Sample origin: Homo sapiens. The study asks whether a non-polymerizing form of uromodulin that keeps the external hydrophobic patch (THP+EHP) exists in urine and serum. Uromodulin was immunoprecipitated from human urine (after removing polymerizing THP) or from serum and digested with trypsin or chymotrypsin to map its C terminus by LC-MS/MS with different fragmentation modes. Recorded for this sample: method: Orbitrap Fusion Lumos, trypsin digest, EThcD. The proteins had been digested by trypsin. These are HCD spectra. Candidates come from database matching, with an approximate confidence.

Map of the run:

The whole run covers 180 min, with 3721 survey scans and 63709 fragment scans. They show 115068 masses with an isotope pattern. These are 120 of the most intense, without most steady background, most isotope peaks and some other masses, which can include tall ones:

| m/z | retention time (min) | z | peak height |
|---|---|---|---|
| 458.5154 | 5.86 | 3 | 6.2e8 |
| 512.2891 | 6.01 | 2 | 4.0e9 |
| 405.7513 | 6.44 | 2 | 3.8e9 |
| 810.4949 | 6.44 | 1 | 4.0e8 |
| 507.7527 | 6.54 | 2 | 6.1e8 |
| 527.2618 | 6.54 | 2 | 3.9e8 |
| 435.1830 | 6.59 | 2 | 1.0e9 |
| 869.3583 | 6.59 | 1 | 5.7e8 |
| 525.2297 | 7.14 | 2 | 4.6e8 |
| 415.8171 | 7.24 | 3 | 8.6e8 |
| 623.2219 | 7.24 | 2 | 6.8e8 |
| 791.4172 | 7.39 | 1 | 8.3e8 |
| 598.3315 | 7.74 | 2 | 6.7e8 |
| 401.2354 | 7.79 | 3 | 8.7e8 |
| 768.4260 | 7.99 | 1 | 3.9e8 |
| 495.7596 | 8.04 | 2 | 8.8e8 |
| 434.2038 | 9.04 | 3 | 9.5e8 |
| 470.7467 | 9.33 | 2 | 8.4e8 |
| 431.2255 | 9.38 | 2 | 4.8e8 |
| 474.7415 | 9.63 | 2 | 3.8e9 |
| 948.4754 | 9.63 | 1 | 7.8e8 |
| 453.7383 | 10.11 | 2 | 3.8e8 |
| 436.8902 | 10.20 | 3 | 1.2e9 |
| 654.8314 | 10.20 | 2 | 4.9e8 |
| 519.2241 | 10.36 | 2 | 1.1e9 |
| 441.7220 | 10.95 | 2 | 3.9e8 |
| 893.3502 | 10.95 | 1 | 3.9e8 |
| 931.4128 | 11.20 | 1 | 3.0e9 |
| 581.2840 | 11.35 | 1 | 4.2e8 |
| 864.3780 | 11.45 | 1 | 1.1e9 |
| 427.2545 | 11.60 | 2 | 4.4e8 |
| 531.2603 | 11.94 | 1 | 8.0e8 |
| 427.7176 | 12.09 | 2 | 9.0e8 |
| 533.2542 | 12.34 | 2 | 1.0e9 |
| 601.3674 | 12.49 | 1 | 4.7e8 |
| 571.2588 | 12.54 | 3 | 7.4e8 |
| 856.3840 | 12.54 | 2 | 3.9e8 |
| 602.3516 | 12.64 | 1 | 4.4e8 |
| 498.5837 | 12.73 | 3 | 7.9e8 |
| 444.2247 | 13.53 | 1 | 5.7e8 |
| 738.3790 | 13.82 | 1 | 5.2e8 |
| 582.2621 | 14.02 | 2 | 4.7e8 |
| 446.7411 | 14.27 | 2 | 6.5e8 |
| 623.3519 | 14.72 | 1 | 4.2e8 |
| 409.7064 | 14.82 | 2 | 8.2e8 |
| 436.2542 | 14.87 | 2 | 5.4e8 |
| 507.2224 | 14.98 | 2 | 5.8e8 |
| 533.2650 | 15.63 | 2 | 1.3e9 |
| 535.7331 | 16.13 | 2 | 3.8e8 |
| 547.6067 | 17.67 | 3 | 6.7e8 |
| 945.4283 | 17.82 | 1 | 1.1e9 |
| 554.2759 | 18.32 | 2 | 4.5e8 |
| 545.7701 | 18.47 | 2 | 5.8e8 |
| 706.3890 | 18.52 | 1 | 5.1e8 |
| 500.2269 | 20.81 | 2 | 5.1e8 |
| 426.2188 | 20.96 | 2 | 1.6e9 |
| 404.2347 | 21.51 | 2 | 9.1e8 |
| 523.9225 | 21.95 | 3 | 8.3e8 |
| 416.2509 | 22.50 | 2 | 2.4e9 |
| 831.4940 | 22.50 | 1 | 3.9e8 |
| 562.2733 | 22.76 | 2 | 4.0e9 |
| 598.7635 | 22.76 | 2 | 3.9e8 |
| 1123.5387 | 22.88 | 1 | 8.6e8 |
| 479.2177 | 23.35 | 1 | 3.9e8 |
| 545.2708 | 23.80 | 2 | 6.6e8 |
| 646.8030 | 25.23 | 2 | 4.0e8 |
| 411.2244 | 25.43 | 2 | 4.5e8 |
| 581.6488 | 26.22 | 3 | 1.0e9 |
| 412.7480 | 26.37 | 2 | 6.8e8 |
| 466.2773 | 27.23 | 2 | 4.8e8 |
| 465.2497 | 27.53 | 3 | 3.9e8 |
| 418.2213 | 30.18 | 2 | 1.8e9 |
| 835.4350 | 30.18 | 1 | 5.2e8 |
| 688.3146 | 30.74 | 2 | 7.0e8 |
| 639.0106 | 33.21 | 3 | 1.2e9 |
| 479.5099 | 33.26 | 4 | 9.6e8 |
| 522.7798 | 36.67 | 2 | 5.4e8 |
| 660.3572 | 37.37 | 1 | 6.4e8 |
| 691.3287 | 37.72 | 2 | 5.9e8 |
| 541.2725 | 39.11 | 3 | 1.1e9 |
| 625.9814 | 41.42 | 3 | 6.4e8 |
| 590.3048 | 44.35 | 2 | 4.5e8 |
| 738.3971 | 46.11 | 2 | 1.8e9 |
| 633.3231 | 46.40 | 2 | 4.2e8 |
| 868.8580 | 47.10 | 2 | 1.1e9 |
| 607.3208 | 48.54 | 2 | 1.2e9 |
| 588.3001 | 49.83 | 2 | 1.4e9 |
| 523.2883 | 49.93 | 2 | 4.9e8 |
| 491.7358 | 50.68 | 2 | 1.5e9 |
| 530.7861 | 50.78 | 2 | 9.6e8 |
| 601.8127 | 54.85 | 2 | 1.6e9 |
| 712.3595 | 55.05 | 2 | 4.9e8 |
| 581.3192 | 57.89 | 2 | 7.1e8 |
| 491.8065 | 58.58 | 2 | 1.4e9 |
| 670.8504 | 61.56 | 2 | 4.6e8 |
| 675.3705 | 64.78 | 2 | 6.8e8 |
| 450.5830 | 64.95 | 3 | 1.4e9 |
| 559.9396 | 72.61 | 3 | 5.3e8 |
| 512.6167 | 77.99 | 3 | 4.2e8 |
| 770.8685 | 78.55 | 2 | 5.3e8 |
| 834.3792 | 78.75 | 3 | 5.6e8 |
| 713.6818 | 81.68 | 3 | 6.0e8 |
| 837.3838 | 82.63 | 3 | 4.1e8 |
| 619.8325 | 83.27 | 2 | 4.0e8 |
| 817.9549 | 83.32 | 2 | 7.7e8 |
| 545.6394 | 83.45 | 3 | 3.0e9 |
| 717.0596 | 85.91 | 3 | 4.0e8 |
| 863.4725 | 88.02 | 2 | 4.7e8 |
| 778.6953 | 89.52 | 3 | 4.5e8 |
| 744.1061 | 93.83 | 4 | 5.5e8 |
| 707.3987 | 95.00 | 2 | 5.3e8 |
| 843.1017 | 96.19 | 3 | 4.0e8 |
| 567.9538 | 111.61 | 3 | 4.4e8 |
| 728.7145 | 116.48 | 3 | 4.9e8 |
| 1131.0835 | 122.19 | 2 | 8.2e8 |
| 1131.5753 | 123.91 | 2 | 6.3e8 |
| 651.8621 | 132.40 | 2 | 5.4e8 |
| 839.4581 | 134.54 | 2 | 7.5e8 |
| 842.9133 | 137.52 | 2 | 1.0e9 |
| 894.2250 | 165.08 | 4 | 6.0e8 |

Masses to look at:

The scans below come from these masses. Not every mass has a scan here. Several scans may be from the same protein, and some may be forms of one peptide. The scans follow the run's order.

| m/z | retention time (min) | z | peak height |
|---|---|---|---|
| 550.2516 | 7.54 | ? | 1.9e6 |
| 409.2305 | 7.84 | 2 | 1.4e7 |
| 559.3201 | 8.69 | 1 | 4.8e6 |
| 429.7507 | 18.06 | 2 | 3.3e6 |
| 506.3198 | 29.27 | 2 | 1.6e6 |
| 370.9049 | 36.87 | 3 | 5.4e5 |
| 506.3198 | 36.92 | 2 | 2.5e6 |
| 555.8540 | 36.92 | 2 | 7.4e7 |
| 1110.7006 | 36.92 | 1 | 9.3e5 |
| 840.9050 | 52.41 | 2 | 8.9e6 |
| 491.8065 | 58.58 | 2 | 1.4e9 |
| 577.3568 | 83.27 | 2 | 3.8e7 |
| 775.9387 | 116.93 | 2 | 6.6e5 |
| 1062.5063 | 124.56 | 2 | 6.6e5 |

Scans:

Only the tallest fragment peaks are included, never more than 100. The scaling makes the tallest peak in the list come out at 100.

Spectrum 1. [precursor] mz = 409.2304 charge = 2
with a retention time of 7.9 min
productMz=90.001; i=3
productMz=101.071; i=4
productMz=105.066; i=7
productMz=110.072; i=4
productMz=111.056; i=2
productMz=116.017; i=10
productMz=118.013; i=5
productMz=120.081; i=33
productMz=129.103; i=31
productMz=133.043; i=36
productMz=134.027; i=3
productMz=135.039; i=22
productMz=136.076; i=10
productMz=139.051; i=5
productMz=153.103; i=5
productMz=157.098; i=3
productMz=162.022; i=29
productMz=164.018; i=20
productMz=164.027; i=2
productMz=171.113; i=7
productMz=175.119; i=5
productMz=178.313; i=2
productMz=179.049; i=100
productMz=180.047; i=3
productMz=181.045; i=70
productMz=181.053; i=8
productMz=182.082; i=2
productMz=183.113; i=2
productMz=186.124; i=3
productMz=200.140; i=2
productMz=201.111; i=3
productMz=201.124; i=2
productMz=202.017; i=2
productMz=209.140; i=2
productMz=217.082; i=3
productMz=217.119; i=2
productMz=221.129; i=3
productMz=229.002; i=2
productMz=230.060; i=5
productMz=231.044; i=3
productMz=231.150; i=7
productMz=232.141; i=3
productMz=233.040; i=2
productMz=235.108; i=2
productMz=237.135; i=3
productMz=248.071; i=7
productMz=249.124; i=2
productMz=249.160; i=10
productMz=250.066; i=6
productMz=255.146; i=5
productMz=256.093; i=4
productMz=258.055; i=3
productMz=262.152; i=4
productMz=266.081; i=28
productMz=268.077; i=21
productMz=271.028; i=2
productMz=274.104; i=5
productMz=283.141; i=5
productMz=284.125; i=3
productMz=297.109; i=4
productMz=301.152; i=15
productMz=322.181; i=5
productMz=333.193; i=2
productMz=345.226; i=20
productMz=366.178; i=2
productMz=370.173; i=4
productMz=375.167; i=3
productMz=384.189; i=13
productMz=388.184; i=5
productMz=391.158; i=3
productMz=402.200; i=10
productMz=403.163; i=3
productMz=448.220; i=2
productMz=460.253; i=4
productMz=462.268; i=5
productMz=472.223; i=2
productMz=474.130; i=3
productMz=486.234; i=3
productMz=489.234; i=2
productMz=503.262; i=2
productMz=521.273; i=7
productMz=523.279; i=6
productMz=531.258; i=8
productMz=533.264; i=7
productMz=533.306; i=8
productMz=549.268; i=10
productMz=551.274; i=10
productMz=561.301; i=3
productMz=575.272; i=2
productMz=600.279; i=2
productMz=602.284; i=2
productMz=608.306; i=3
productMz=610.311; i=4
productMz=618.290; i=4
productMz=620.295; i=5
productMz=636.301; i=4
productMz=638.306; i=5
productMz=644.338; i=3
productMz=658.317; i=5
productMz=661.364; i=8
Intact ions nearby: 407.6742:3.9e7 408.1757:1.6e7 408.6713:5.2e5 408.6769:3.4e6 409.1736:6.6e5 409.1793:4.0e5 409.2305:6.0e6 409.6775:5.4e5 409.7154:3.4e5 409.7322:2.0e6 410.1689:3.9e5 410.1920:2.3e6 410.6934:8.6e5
Peptide: GVQATVSR [weak]
Protein: Uromodulin (UMOD, P07911), if the peptide is right
Ion assignments: 129.103 (a2) | 661.364 (y6) | 533.306 (y5) | 462.268 (y4) | 175.119 (y1) | 322.181 (y6-H2O++) | 101.071 (imm(Q)) | 262.152 (y2) | 157.098 (b2) | 644.338 (y6-NH3)

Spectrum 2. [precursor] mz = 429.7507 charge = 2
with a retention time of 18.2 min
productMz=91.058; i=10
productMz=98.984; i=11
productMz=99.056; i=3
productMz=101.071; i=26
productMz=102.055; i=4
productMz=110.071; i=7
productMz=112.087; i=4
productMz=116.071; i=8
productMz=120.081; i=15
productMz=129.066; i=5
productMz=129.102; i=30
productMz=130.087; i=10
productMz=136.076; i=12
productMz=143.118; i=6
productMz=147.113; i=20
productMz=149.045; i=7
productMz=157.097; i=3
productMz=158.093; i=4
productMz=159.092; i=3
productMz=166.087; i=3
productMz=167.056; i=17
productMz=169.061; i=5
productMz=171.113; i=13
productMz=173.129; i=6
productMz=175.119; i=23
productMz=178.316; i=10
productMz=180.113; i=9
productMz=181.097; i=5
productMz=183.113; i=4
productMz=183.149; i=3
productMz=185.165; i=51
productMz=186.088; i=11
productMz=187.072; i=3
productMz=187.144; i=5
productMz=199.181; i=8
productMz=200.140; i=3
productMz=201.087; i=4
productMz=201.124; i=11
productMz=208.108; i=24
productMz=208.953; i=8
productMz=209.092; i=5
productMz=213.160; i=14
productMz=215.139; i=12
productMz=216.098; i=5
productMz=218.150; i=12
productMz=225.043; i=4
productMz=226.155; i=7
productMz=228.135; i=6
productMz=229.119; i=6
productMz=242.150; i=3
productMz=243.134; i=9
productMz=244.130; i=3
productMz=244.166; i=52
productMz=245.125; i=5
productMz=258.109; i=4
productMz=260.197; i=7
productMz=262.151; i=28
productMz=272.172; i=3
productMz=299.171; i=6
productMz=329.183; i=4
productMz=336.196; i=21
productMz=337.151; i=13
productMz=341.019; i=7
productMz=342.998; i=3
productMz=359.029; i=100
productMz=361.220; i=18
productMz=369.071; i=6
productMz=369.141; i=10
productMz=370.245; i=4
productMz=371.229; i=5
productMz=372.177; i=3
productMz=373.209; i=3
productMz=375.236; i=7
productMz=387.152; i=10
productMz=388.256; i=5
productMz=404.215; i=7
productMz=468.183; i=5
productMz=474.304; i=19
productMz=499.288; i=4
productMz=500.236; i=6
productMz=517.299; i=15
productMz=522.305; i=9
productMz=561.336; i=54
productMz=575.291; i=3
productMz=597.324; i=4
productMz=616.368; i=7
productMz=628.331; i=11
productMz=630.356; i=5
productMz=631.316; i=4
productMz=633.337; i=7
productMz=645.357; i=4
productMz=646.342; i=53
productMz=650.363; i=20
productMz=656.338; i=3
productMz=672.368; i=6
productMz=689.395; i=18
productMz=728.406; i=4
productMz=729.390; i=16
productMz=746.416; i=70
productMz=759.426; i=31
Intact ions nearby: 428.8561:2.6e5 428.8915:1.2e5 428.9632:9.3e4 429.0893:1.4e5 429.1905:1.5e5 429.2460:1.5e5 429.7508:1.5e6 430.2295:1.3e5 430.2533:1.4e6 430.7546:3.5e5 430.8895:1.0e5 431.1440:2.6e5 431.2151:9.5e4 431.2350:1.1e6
Peptide: VLEEQLK [very strong]
Protein: UPF0764 protein C16orf89 (C16orf89, Q6UX73) (or a close relative)
Ion assignments: 646.342 (y5) | 185.165 (a2) | 759.426 (y6) | 129.102 (y1-H2O) | 101.071 (imm(Q)) | 147.113 (y1) | 517.299 (y4) | 213.160 (b2) | 628.331 (y5-H2O) | 130.087 (y1-NH3) | 260.197 (y2) | 371.229 (y3-NH3) | 388.256 (y3) | 102.055 (imm(E)) | 499.288 (y4-H2O) | 370.245 (y3-H2O)

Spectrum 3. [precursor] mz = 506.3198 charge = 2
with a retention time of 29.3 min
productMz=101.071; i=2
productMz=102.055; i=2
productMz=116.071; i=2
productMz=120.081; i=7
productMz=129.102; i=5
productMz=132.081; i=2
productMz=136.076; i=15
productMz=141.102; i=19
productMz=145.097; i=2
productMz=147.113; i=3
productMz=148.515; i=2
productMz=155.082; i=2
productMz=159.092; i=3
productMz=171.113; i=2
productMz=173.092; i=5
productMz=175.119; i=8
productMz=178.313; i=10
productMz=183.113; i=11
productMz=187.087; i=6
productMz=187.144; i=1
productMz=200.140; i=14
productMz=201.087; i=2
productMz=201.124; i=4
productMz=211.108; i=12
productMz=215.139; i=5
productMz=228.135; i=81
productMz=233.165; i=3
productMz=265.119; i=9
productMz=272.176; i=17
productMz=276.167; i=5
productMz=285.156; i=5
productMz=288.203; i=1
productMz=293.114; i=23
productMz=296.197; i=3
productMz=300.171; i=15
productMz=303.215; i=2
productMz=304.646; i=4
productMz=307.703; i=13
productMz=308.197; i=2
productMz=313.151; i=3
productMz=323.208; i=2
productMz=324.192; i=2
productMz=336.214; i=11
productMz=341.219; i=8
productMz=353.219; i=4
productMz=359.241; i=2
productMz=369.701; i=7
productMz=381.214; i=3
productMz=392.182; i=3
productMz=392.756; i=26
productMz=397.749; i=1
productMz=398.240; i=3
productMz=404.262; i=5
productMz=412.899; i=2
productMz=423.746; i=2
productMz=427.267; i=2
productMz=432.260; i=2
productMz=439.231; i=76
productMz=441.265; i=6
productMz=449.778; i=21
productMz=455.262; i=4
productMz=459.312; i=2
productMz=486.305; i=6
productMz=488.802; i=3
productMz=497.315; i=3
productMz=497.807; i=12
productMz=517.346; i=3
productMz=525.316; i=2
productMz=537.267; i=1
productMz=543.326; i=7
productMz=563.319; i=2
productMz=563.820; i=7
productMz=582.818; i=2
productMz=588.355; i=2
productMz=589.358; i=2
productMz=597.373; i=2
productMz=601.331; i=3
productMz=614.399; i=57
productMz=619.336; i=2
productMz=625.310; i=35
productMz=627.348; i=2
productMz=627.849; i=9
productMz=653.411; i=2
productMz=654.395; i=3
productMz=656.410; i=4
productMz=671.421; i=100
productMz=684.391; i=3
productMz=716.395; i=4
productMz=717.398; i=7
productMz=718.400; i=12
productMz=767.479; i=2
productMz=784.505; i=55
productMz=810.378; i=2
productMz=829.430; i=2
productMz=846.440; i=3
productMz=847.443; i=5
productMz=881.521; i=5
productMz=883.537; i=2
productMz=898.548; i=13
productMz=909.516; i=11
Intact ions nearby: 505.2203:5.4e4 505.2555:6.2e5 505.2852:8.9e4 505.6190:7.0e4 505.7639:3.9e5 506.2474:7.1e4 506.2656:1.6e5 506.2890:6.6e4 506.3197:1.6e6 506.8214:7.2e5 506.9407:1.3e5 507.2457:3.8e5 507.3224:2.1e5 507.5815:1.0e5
Peptide: LNLGPITRK [very strong]
Protein: Uromodulin (UMOD, P07911)
Ion assignments: 671.421 (y6) | 228.135 (b2) | 614.399 (y5) | 784.505 (y7) | 392.756 (y7++) | 449.778 (y8++) | 200.140 (a2) | 307.703 (y5++) | 898.548 (y8) | 497.807 (p-NH3++) | 211.108 (b2-NH3) | 336.214 (y6++) | 341.219 (b3) | 441.265 (y8-NH3++) | 404.262 (y3) | 285.156 (internal-NLG) | 215.139 (internal-IT) | 881.521 (y8-NH3) | 129.102 (y1-H2O) | 497.315 (p-H2O++) | 147.113 (y1) | 381.214 (b4-NH3) | 398.240 (b4) | 517.346 (y4) | 654.395 (y6-NH3) | 171.113 (internal-LG) | 767.479 (y7-NH3) | 303.215 (y2) | 653.411 (y6-H2O) | 323.208 (b3-H2O) | 597.373 (y5-NH3) | 324.192 (b3-NH3) | 155.082 (internal-GP) | 187.144 (internal-IT-CO)

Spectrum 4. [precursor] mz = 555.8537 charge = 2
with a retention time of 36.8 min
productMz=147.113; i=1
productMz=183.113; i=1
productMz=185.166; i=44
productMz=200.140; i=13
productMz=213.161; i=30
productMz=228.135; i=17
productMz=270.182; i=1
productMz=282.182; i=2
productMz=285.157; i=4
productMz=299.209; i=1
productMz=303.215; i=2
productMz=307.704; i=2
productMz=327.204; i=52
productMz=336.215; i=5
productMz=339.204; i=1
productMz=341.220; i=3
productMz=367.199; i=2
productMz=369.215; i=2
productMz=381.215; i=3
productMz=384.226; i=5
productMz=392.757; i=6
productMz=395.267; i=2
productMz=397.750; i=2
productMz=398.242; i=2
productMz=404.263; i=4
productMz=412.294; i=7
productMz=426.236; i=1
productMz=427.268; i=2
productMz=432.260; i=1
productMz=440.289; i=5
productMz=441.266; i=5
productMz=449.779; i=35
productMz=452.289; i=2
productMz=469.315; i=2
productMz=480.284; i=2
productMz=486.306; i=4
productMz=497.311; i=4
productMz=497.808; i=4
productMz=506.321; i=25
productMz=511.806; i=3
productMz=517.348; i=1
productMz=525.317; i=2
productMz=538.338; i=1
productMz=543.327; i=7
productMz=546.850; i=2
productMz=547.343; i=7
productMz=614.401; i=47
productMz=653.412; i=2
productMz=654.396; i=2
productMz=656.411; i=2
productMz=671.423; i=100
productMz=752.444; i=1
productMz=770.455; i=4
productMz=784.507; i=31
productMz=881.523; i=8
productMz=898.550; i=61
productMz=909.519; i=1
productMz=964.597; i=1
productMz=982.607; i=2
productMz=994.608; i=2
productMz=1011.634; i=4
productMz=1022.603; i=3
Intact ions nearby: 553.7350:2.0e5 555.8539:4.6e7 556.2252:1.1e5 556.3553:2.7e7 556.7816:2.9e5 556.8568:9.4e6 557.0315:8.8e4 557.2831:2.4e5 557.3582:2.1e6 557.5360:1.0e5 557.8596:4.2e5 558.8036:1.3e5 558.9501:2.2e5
Against scan 3, the neutral mass is about 99.07 Da heavier. The peaks in common include scan 3's y5, y5++, y6, y6++, y7, y7++, y8 and y8++. Moved by the same mass: scan 3's b2 to 327.204 (b3 here), b3 to 440.289 (b4 here), b4 to 497.311 (b5 here).
Peptide: VLNLGPITRK [very strong]
Protein: Uromodulin (UMOD, P07911)
Ion assignments: 671.423 (y6) | 898.550 (y8) | 327.204 (b3) | 614.401 (y5) | 185.166 (a2) | 449.779 (y8++) | 784.507 (y7) | 213.161 (b2) | 506.321 (y9++) | 228.135 (internal-LN) | 200.140 (internal-LN-CO) | 881.523 (y8-NH3) | 547.343 (p-NH3++) | 412.294 (a4) | 392.757 (y7++) | 441.266 (y8-NH3++) | 336.215 (y6++) | 440.289 (b4) | 404.263 (y3) | 1011.634 (y9) | 285.157 (internal-NLG) | 497.808 (y9-NH3++) | 497.311 (b5) | 341.220 (internal-LNL) | 480.284 (b5-NH3) | 546.850 (p-H2O++) | 654.396 (y6-NH3) | 469.315 (a5) | 369.215 (internal-GPIT) | 653.412 (y6-H2O) | 307.704 (y5++) | 398.242 (internal-LNLG) | 303.215 (y2) | 994.608 (y9-NH3) | 517.348 (y4) | 147.113 (y1) | 299.209 (a3) | 964.597 (b9)

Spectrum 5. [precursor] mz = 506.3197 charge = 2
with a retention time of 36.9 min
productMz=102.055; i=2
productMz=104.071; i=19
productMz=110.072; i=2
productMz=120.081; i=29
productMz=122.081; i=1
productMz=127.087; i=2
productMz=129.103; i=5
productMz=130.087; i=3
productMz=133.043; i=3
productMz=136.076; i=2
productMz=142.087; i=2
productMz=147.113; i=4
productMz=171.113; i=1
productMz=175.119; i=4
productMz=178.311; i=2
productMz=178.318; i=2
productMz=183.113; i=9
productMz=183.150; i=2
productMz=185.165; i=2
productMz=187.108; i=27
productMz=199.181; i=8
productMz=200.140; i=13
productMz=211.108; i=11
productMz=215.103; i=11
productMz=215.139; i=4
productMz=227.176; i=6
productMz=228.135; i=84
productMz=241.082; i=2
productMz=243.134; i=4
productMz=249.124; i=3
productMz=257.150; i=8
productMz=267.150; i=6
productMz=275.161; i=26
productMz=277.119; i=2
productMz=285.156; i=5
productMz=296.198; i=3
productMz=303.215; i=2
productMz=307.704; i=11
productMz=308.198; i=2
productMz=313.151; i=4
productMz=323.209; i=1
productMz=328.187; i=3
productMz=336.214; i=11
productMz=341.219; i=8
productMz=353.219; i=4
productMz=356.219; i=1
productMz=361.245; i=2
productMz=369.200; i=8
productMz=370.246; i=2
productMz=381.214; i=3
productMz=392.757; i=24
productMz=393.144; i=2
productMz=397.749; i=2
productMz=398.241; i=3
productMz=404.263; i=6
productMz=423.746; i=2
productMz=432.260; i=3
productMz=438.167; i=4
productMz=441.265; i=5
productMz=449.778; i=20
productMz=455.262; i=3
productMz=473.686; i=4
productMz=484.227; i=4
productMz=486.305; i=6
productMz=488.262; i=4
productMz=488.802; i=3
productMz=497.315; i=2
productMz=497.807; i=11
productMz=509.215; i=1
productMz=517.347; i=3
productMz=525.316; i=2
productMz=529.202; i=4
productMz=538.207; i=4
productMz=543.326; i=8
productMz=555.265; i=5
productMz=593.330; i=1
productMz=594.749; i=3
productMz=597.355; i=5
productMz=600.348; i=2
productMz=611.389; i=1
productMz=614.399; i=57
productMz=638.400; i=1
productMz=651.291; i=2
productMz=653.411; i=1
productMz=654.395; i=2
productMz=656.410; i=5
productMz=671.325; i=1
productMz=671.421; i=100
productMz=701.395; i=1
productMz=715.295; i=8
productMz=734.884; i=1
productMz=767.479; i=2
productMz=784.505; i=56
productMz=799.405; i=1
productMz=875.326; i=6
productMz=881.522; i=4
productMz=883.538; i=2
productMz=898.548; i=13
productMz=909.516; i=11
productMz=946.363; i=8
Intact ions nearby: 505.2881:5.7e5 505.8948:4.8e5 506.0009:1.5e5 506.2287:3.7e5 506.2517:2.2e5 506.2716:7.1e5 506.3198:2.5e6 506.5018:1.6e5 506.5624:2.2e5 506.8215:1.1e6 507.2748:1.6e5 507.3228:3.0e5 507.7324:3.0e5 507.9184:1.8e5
Same precursor as scan 3, but 8 min later. The peaks in common include that scan's y5, y5++, y6, y6++, y7, y7++, y8 and y8++.
Peptide: LNLGPITRK [very strong]
Protein: Uromodulin (UMOD, P07911)
Ion assignments: 671.421 (y6) | 228.135 (b2) | 614.399 (y5) | 784.505 (y7) | 392.757 (y7++) | 449.778 (y8++) | 898.548 (y8) | 200.140 (a2) | 211.108 (b2-NH3) | 497.807 (p-NH3++) | 307.704 (y5++) | 336.214 (y6++) | 341.219 (b3) | 404.263 (y3) | 285.156 (internal-NLG) | 441.265 (y8-NH3++) | 129.103 (y1-H2O) | 147.113 (y1) | 215.139 (internal-IT) | 881.522 (y8-NH3) | 381.214 (b4-NH3) | 398.241 (b4) | 517.347 (y4) | 130.087 (y1-NH3) | 654.395 (y6-NH3) | 497.315 (p-H2O++) | 370.246 (a4) | 303.215 (y2) | 767.479 (y7-NH3) | 323.209 (b3-H2O) | 653.411 (y6-H2O) | 171.113 (internal-LG)

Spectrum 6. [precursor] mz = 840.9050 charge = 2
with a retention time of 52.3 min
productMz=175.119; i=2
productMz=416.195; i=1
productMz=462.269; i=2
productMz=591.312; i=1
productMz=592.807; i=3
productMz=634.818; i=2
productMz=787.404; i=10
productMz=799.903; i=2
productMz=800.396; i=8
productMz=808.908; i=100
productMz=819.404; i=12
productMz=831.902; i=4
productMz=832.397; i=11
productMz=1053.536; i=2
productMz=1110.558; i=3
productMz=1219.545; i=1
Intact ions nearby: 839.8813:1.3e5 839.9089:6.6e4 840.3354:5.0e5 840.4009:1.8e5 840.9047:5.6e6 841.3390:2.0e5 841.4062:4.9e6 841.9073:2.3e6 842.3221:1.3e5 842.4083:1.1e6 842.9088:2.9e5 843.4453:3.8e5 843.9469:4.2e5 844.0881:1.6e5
Peptide: (+43.01)-VYTM(+15.99)GPPREELSSR [weak]
Ion assignments: 808.908 (p-CH4SO++) | 832.397 (p-NH3++) | 831.902 (p-H2O++) | 1110.558 (y10-NH3) | 462.269 (y4) | 175.119 (y1) | 1053.536 (y9-NH3) | 591.312 (y5) | 1219.545 (b10)

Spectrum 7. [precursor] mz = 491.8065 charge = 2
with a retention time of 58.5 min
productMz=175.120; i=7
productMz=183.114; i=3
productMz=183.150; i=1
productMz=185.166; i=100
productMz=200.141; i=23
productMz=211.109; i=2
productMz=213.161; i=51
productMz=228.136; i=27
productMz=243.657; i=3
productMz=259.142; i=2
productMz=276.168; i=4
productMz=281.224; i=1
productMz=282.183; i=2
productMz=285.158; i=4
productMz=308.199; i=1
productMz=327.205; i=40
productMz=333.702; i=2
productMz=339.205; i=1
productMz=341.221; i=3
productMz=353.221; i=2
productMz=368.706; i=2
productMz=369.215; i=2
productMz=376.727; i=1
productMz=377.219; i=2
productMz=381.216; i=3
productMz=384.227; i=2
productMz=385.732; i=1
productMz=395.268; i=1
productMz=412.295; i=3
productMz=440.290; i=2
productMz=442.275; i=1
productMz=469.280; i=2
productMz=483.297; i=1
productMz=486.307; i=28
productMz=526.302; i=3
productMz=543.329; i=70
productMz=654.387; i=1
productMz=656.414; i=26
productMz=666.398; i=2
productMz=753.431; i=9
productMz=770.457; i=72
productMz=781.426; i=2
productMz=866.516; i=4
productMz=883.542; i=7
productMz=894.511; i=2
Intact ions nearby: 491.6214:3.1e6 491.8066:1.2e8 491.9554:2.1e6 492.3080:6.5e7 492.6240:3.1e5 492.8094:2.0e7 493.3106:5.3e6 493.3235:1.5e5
Against scan 4, this peptide measures about 128.09 Da lighter. The peaks in common include that scan's b2, b3 and b4. Shifted by that mass, divided by the ion's charge: scan 4's y2 to 175.120 (y1 here), y3 to 276.168 (y2 here), y5 to 486.307 (y4 here), y5++ to 243.657 (y4++ here), y6 to 543.329 (y5 here).
Peptide: VLNLGPITR [very strong]
Protein: Uromodulin (UMOD, P07911)
Ion assignments: 185.166 (a2) | 770.457 (y7) | 543.329 (y5) | 213.161 (b2) | 327.205 (b3) | 486.307 (y4) | 228.136 (internal-LN) | 656.414 (y6) | 200.141 (internal-LN-CO) | 753.431 (y7-NH3) | 883.542 (y8) | 175.120 (y1) | 276.168 (y2) | 866.516 (y8-NH3) | 285.158 (internal-NLG) | 243.657 (y4++) | 412.295 (a4) | 526.302 (y5-NH3) | 341.221 (internal-LNL) | 377.219 (y7-NH3++) | 440.290 (b4) | 259.142 (y2-NH3) | 369.215 (internal-GPIT) | 469.280 (y4-NH3) | 483.297 (p-NH3++) | 442.275 (y8++) | 385.732 (y7++) | 376.727 (y7-H2O++)

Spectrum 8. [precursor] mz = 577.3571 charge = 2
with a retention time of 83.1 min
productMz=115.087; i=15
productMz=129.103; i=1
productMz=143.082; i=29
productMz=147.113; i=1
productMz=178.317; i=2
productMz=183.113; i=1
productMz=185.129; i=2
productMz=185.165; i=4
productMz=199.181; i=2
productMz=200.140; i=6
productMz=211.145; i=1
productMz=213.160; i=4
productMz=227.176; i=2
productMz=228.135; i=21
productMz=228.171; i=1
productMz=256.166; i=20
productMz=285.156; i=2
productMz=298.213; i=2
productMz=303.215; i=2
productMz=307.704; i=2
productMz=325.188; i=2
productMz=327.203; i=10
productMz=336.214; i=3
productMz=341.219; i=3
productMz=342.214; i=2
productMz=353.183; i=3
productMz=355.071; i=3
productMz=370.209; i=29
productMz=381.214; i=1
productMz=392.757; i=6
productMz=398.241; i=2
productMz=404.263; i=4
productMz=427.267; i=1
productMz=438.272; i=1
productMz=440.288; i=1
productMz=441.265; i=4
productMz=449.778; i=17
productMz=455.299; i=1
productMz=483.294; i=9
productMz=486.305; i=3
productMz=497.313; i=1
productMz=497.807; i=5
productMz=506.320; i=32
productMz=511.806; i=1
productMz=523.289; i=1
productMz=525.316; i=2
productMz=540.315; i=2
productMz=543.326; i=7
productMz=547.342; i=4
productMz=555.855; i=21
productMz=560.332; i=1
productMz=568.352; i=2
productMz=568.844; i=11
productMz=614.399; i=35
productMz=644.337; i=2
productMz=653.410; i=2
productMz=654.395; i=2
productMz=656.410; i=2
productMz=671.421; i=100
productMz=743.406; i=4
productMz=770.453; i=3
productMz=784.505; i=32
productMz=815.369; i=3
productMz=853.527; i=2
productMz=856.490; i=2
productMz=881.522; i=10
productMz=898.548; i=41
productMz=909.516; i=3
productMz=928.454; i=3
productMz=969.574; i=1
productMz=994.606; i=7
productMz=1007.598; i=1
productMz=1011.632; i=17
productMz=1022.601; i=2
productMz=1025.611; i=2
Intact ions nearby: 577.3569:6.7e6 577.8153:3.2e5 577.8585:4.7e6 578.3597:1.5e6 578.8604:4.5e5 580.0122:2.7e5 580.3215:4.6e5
Against scan 4, this peptide measures about 43.01 Da heavier. The peaks in common include that scan's y6, y6++, y7, y7++, y8, y8++, y9 and y9++. Moved by the same mass: scan 4's b2 to 256.166, b3 to 370.209, b4 to 483.294, b5 to 540.315, b9 to 1007.598.
Peptide: (+43.01)-VLNLGPITRK [moderate]
Protein: Uromodulin (UMOD, P07911), if the peptide is right
Ion assignments: 671.421 (y6) | 898.548 (y8) | 614.399 (y5) | 784.505 (y7) | 506.320 (y9++) | 143.082 (b1) | 370.209 (b3) | 228.135 (internal-LN) | 256.166 (b2) | 449.778 (y8++) | 1011.632 (y9) | 115.087 (a1) | 568.844 (p-NH3++) | 881.522 (y8-NH3) | 483.294 (b4) | 994.606 (y9-NH3) | 200.140 (internal-LN-CO) | 392.757 (y7++) | 497.807 (y9-NH3++) | 404.263 (y3) | 441.265 (y8-NH3++) | 353.183 (b3-NH3) | 341.219 (internal-LNL) | 336.214 (y6++) | 654.395 (y6-NH3) | 568.352 (p-H2O++) | 342.214 (a3) | 540.315 (b5) | 303.215 (y2) | 285.156 (internal-NLG) | 653.410 (y6-H2O) | 307.704 (y5++) | 398.241 (internal-LNLG) | 228.171 (a2) | 523.289 (b5-NH3) | 129.103 (y1-H2O) | 147.113 (y1) | 455.299 (a4) | 211.145 (internal-PI) | 497.313 (y9-H2O++) | 1007.598 (b9)

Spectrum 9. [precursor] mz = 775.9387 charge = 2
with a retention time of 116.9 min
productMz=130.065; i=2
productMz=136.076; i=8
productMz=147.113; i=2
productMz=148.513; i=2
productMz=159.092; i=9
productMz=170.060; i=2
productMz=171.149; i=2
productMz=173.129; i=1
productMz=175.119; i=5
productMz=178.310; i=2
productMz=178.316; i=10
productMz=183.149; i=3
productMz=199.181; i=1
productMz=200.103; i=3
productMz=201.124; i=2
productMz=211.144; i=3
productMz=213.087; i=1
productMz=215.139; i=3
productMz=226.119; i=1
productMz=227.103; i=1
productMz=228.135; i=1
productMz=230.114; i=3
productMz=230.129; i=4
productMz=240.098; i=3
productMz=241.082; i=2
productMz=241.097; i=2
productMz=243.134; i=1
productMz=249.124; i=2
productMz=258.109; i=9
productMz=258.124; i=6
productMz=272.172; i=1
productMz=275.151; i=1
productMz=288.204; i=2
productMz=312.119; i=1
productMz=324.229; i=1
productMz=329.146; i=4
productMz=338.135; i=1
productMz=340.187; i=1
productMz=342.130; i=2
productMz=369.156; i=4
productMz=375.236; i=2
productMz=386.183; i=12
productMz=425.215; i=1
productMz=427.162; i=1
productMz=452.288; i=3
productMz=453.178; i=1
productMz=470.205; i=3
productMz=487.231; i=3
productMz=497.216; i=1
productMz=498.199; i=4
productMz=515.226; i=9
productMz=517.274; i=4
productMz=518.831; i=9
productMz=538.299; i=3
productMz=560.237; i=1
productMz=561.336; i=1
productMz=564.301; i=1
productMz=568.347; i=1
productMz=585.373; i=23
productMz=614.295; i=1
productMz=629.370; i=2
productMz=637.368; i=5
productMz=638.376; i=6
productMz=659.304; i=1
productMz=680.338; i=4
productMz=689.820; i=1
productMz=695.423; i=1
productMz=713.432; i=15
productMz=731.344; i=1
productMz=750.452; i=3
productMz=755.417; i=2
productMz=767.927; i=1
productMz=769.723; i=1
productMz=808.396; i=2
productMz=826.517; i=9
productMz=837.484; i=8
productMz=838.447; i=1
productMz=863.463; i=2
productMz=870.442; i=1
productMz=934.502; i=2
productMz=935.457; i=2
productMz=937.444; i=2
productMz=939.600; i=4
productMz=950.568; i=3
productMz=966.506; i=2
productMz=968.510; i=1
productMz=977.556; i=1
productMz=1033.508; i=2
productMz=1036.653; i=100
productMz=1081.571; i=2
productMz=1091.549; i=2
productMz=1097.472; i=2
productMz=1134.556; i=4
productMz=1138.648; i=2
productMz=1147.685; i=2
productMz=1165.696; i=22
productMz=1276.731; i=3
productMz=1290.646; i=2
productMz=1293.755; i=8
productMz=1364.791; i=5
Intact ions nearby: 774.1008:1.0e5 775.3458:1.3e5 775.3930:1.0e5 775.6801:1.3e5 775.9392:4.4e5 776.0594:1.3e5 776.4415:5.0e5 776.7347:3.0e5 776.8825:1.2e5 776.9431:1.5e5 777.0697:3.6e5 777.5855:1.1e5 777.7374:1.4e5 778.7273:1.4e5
Peptide: WAQEPLLQPLSLR [very strong]
Protein: UPF0764 protein C16orf89 (C16orf89, Q6UX73)
Ion assignments: 1036.653 (y9) | 585.373 (y5) | 1165.696 (y10) | 713.432 (y6) | 386.183 (b3) | 518.831 (y9++) | 826.517 (y7) | 515.226 (b4) | 159.092 (imm(W)) | 258.109 (internal-QE) | 1293.755 (y11) | 638.376 (y11-H2O++) | 258.124 (b2) | 175.119 (y1) | 1364.791 (y12) | 939.600 (y8) | 498.199 (b4-NH3) | 230.129 (a2) | 369.156 (b3-NH3) | 329.146 (internal-AQE) | 230.114 (internal-QE-CO) | 200.103 (internal-AQ) | 183.149 (internal-PL-CO) | 487.231 (a4) | 1276.731 (y11-NH3) | 211.144 (internal-PL) | 452.288 (internal-PLLQ) | 240.098 (internal-QE-H2O) | 375.236 (y3) | 1147.685 (y10-H2O) | 966.506 (b8) | 288.204 (y2) | 201.124 (internal-LS) | 838.447 (b7) | 227.103 (internal-EP) | 324.229 (internal-PLL) | 226.119 (internal-QP) | 173.129 (internal-LS-CO) | 340.187 (internal-EPL) | 497.216 (b4-H2O) | 568.347 (y5-NH3) | 695.423 (y6-H2O)

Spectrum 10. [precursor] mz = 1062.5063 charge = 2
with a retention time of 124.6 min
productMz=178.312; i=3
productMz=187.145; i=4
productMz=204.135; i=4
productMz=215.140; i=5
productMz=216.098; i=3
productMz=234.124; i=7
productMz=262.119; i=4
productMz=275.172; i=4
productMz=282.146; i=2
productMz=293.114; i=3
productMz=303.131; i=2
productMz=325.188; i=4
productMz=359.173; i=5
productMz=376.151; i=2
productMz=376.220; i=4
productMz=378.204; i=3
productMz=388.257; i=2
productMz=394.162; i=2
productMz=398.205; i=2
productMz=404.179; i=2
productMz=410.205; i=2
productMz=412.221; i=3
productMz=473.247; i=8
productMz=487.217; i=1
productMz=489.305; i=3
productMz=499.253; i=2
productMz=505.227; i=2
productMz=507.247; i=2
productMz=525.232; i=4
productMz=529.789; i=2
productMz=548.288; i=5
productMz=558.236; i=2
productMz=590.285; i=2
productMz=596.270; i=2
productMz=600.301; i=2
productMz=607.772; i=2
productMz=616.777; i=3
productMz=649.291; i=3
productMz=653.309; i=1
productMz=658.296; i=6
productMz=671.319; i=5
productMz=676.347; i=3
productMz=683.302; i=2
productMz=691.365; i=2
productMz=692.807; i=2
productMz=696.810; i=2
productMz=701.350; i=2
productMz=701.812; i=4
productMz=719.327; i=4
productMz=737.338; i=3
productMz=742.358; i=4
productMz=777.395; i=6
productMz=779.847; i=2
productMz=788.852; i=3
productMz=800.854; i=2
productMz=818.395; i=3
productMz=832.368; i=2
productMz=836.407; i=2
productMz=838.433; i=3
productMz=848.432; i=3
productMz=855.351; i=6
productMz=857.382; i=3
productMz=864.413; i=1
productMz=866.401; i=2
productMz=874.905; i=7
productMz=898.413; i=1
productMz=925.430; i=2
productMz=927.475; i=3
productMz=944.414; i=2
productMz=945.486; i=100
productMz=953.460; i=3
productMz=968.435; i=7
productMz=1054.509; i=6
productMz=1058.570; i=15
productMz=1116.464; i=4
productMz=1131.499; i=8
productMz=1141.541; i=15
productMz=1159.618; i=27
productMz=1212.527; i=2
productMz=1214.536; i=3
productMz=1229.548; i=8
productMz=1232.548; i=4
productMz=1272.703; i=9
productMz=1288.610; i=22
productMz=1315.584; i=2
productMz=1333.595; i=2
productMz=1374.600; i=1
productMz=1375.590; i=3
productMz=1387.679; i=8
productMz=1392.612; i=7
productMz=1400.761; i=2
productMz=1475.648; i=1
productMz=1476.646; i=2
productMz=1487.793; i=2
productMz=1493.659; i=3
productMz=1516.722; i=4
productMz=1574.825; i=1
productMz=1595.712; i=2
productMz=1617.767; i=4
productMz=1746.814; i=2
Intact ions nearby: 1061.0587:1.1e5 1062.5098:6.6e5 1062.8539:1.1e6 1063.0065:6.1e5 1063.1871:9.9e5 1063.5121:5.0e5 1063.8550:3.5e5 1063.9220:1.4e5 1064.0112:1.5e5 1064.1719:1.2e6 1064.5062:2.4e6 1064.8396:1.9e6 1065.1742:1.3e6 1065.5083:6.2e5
Peptide: TLYETEVFSTDFSN(+0.98)ISAAK [strong]
Protein: Thyroxine-binding globulin (SERPINA7, P05543)
Ion assignments: 1288.610 (y12) | 1141.541 (y11) | 1387.679 (y13) | 1054.509 (y10) | 215.140 (b2) | 376.220 (y4) | 1617.767 (y15) | 719.327 (b6-H2O) | 1516.722 (y14) | 187.145 (a2) | 953.460 (y9) | 838.433 (y8) | 737.338 (b6) | 818.395 (b7-H2O) | 489.305 (y5) | 378.204 (b3) | 507.247 (b4) | 836.407 (b7) | 691.365 (y7) | 590.285 (b5-H2O) | 376.151 (internal-YET-H2O) | 394.162 (internal-YET) | 1746.814 (y16)

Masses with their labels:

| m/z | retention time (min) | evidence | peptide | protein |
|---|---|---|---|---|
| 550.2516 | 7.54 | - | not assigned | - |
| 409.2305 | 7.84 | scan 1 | GVQATVSR (uncertain) | UMOD, if the peptide is right |
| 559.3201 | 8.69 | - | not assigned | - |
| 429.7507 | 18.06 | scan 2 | VLEEQLK | C16orf89 (or a close relative) |
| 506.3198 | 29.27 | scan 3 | LNLGPITRK | UMOD |
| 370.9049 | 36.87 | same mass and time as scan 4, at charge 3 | VLNLGPITRK | UMOD |
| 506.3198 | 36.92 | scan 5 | LNLGPITRK | UMOD |
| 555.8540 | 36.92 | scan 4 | VLNLGPITRK | UMOD |
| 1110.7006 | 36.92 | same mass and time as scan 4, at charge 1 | VLNLGPITRK | UMOD |
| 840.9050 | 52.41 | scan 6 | (+43.01)-VYTM(+15.99)GPPREELSSR (only a guess) | - |
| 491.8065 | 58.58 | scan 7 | VLNLGPITR | UMOD |
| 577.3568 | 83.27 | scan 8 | (+43.01)-VLNLGPITRK (uncertain) | UMOD, if the peptide is right |
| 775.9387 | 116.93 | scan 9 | WAQEPLLQPLSLR | C16orf89 |
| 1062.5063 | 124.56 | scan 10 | TLYETEVFSTDFSN(+0.98)ISAAK | SERPINA7 |

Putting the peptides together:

- Scans 2 and 9: 2 peptides of UPF0764 protein C16orf89 (C16orf89, Q6UX73). These scans cover residues 67-73 and 79-91 of its 402 residues. 1 of the peptides could also come from a close relative.
- Scans 3, 4, 5 and 7: 3 peptides of Uromodulin (UMOD, P07911). These scans cover residues 598-607 of its 640 residues. Scans 1 and 8 may belong here too.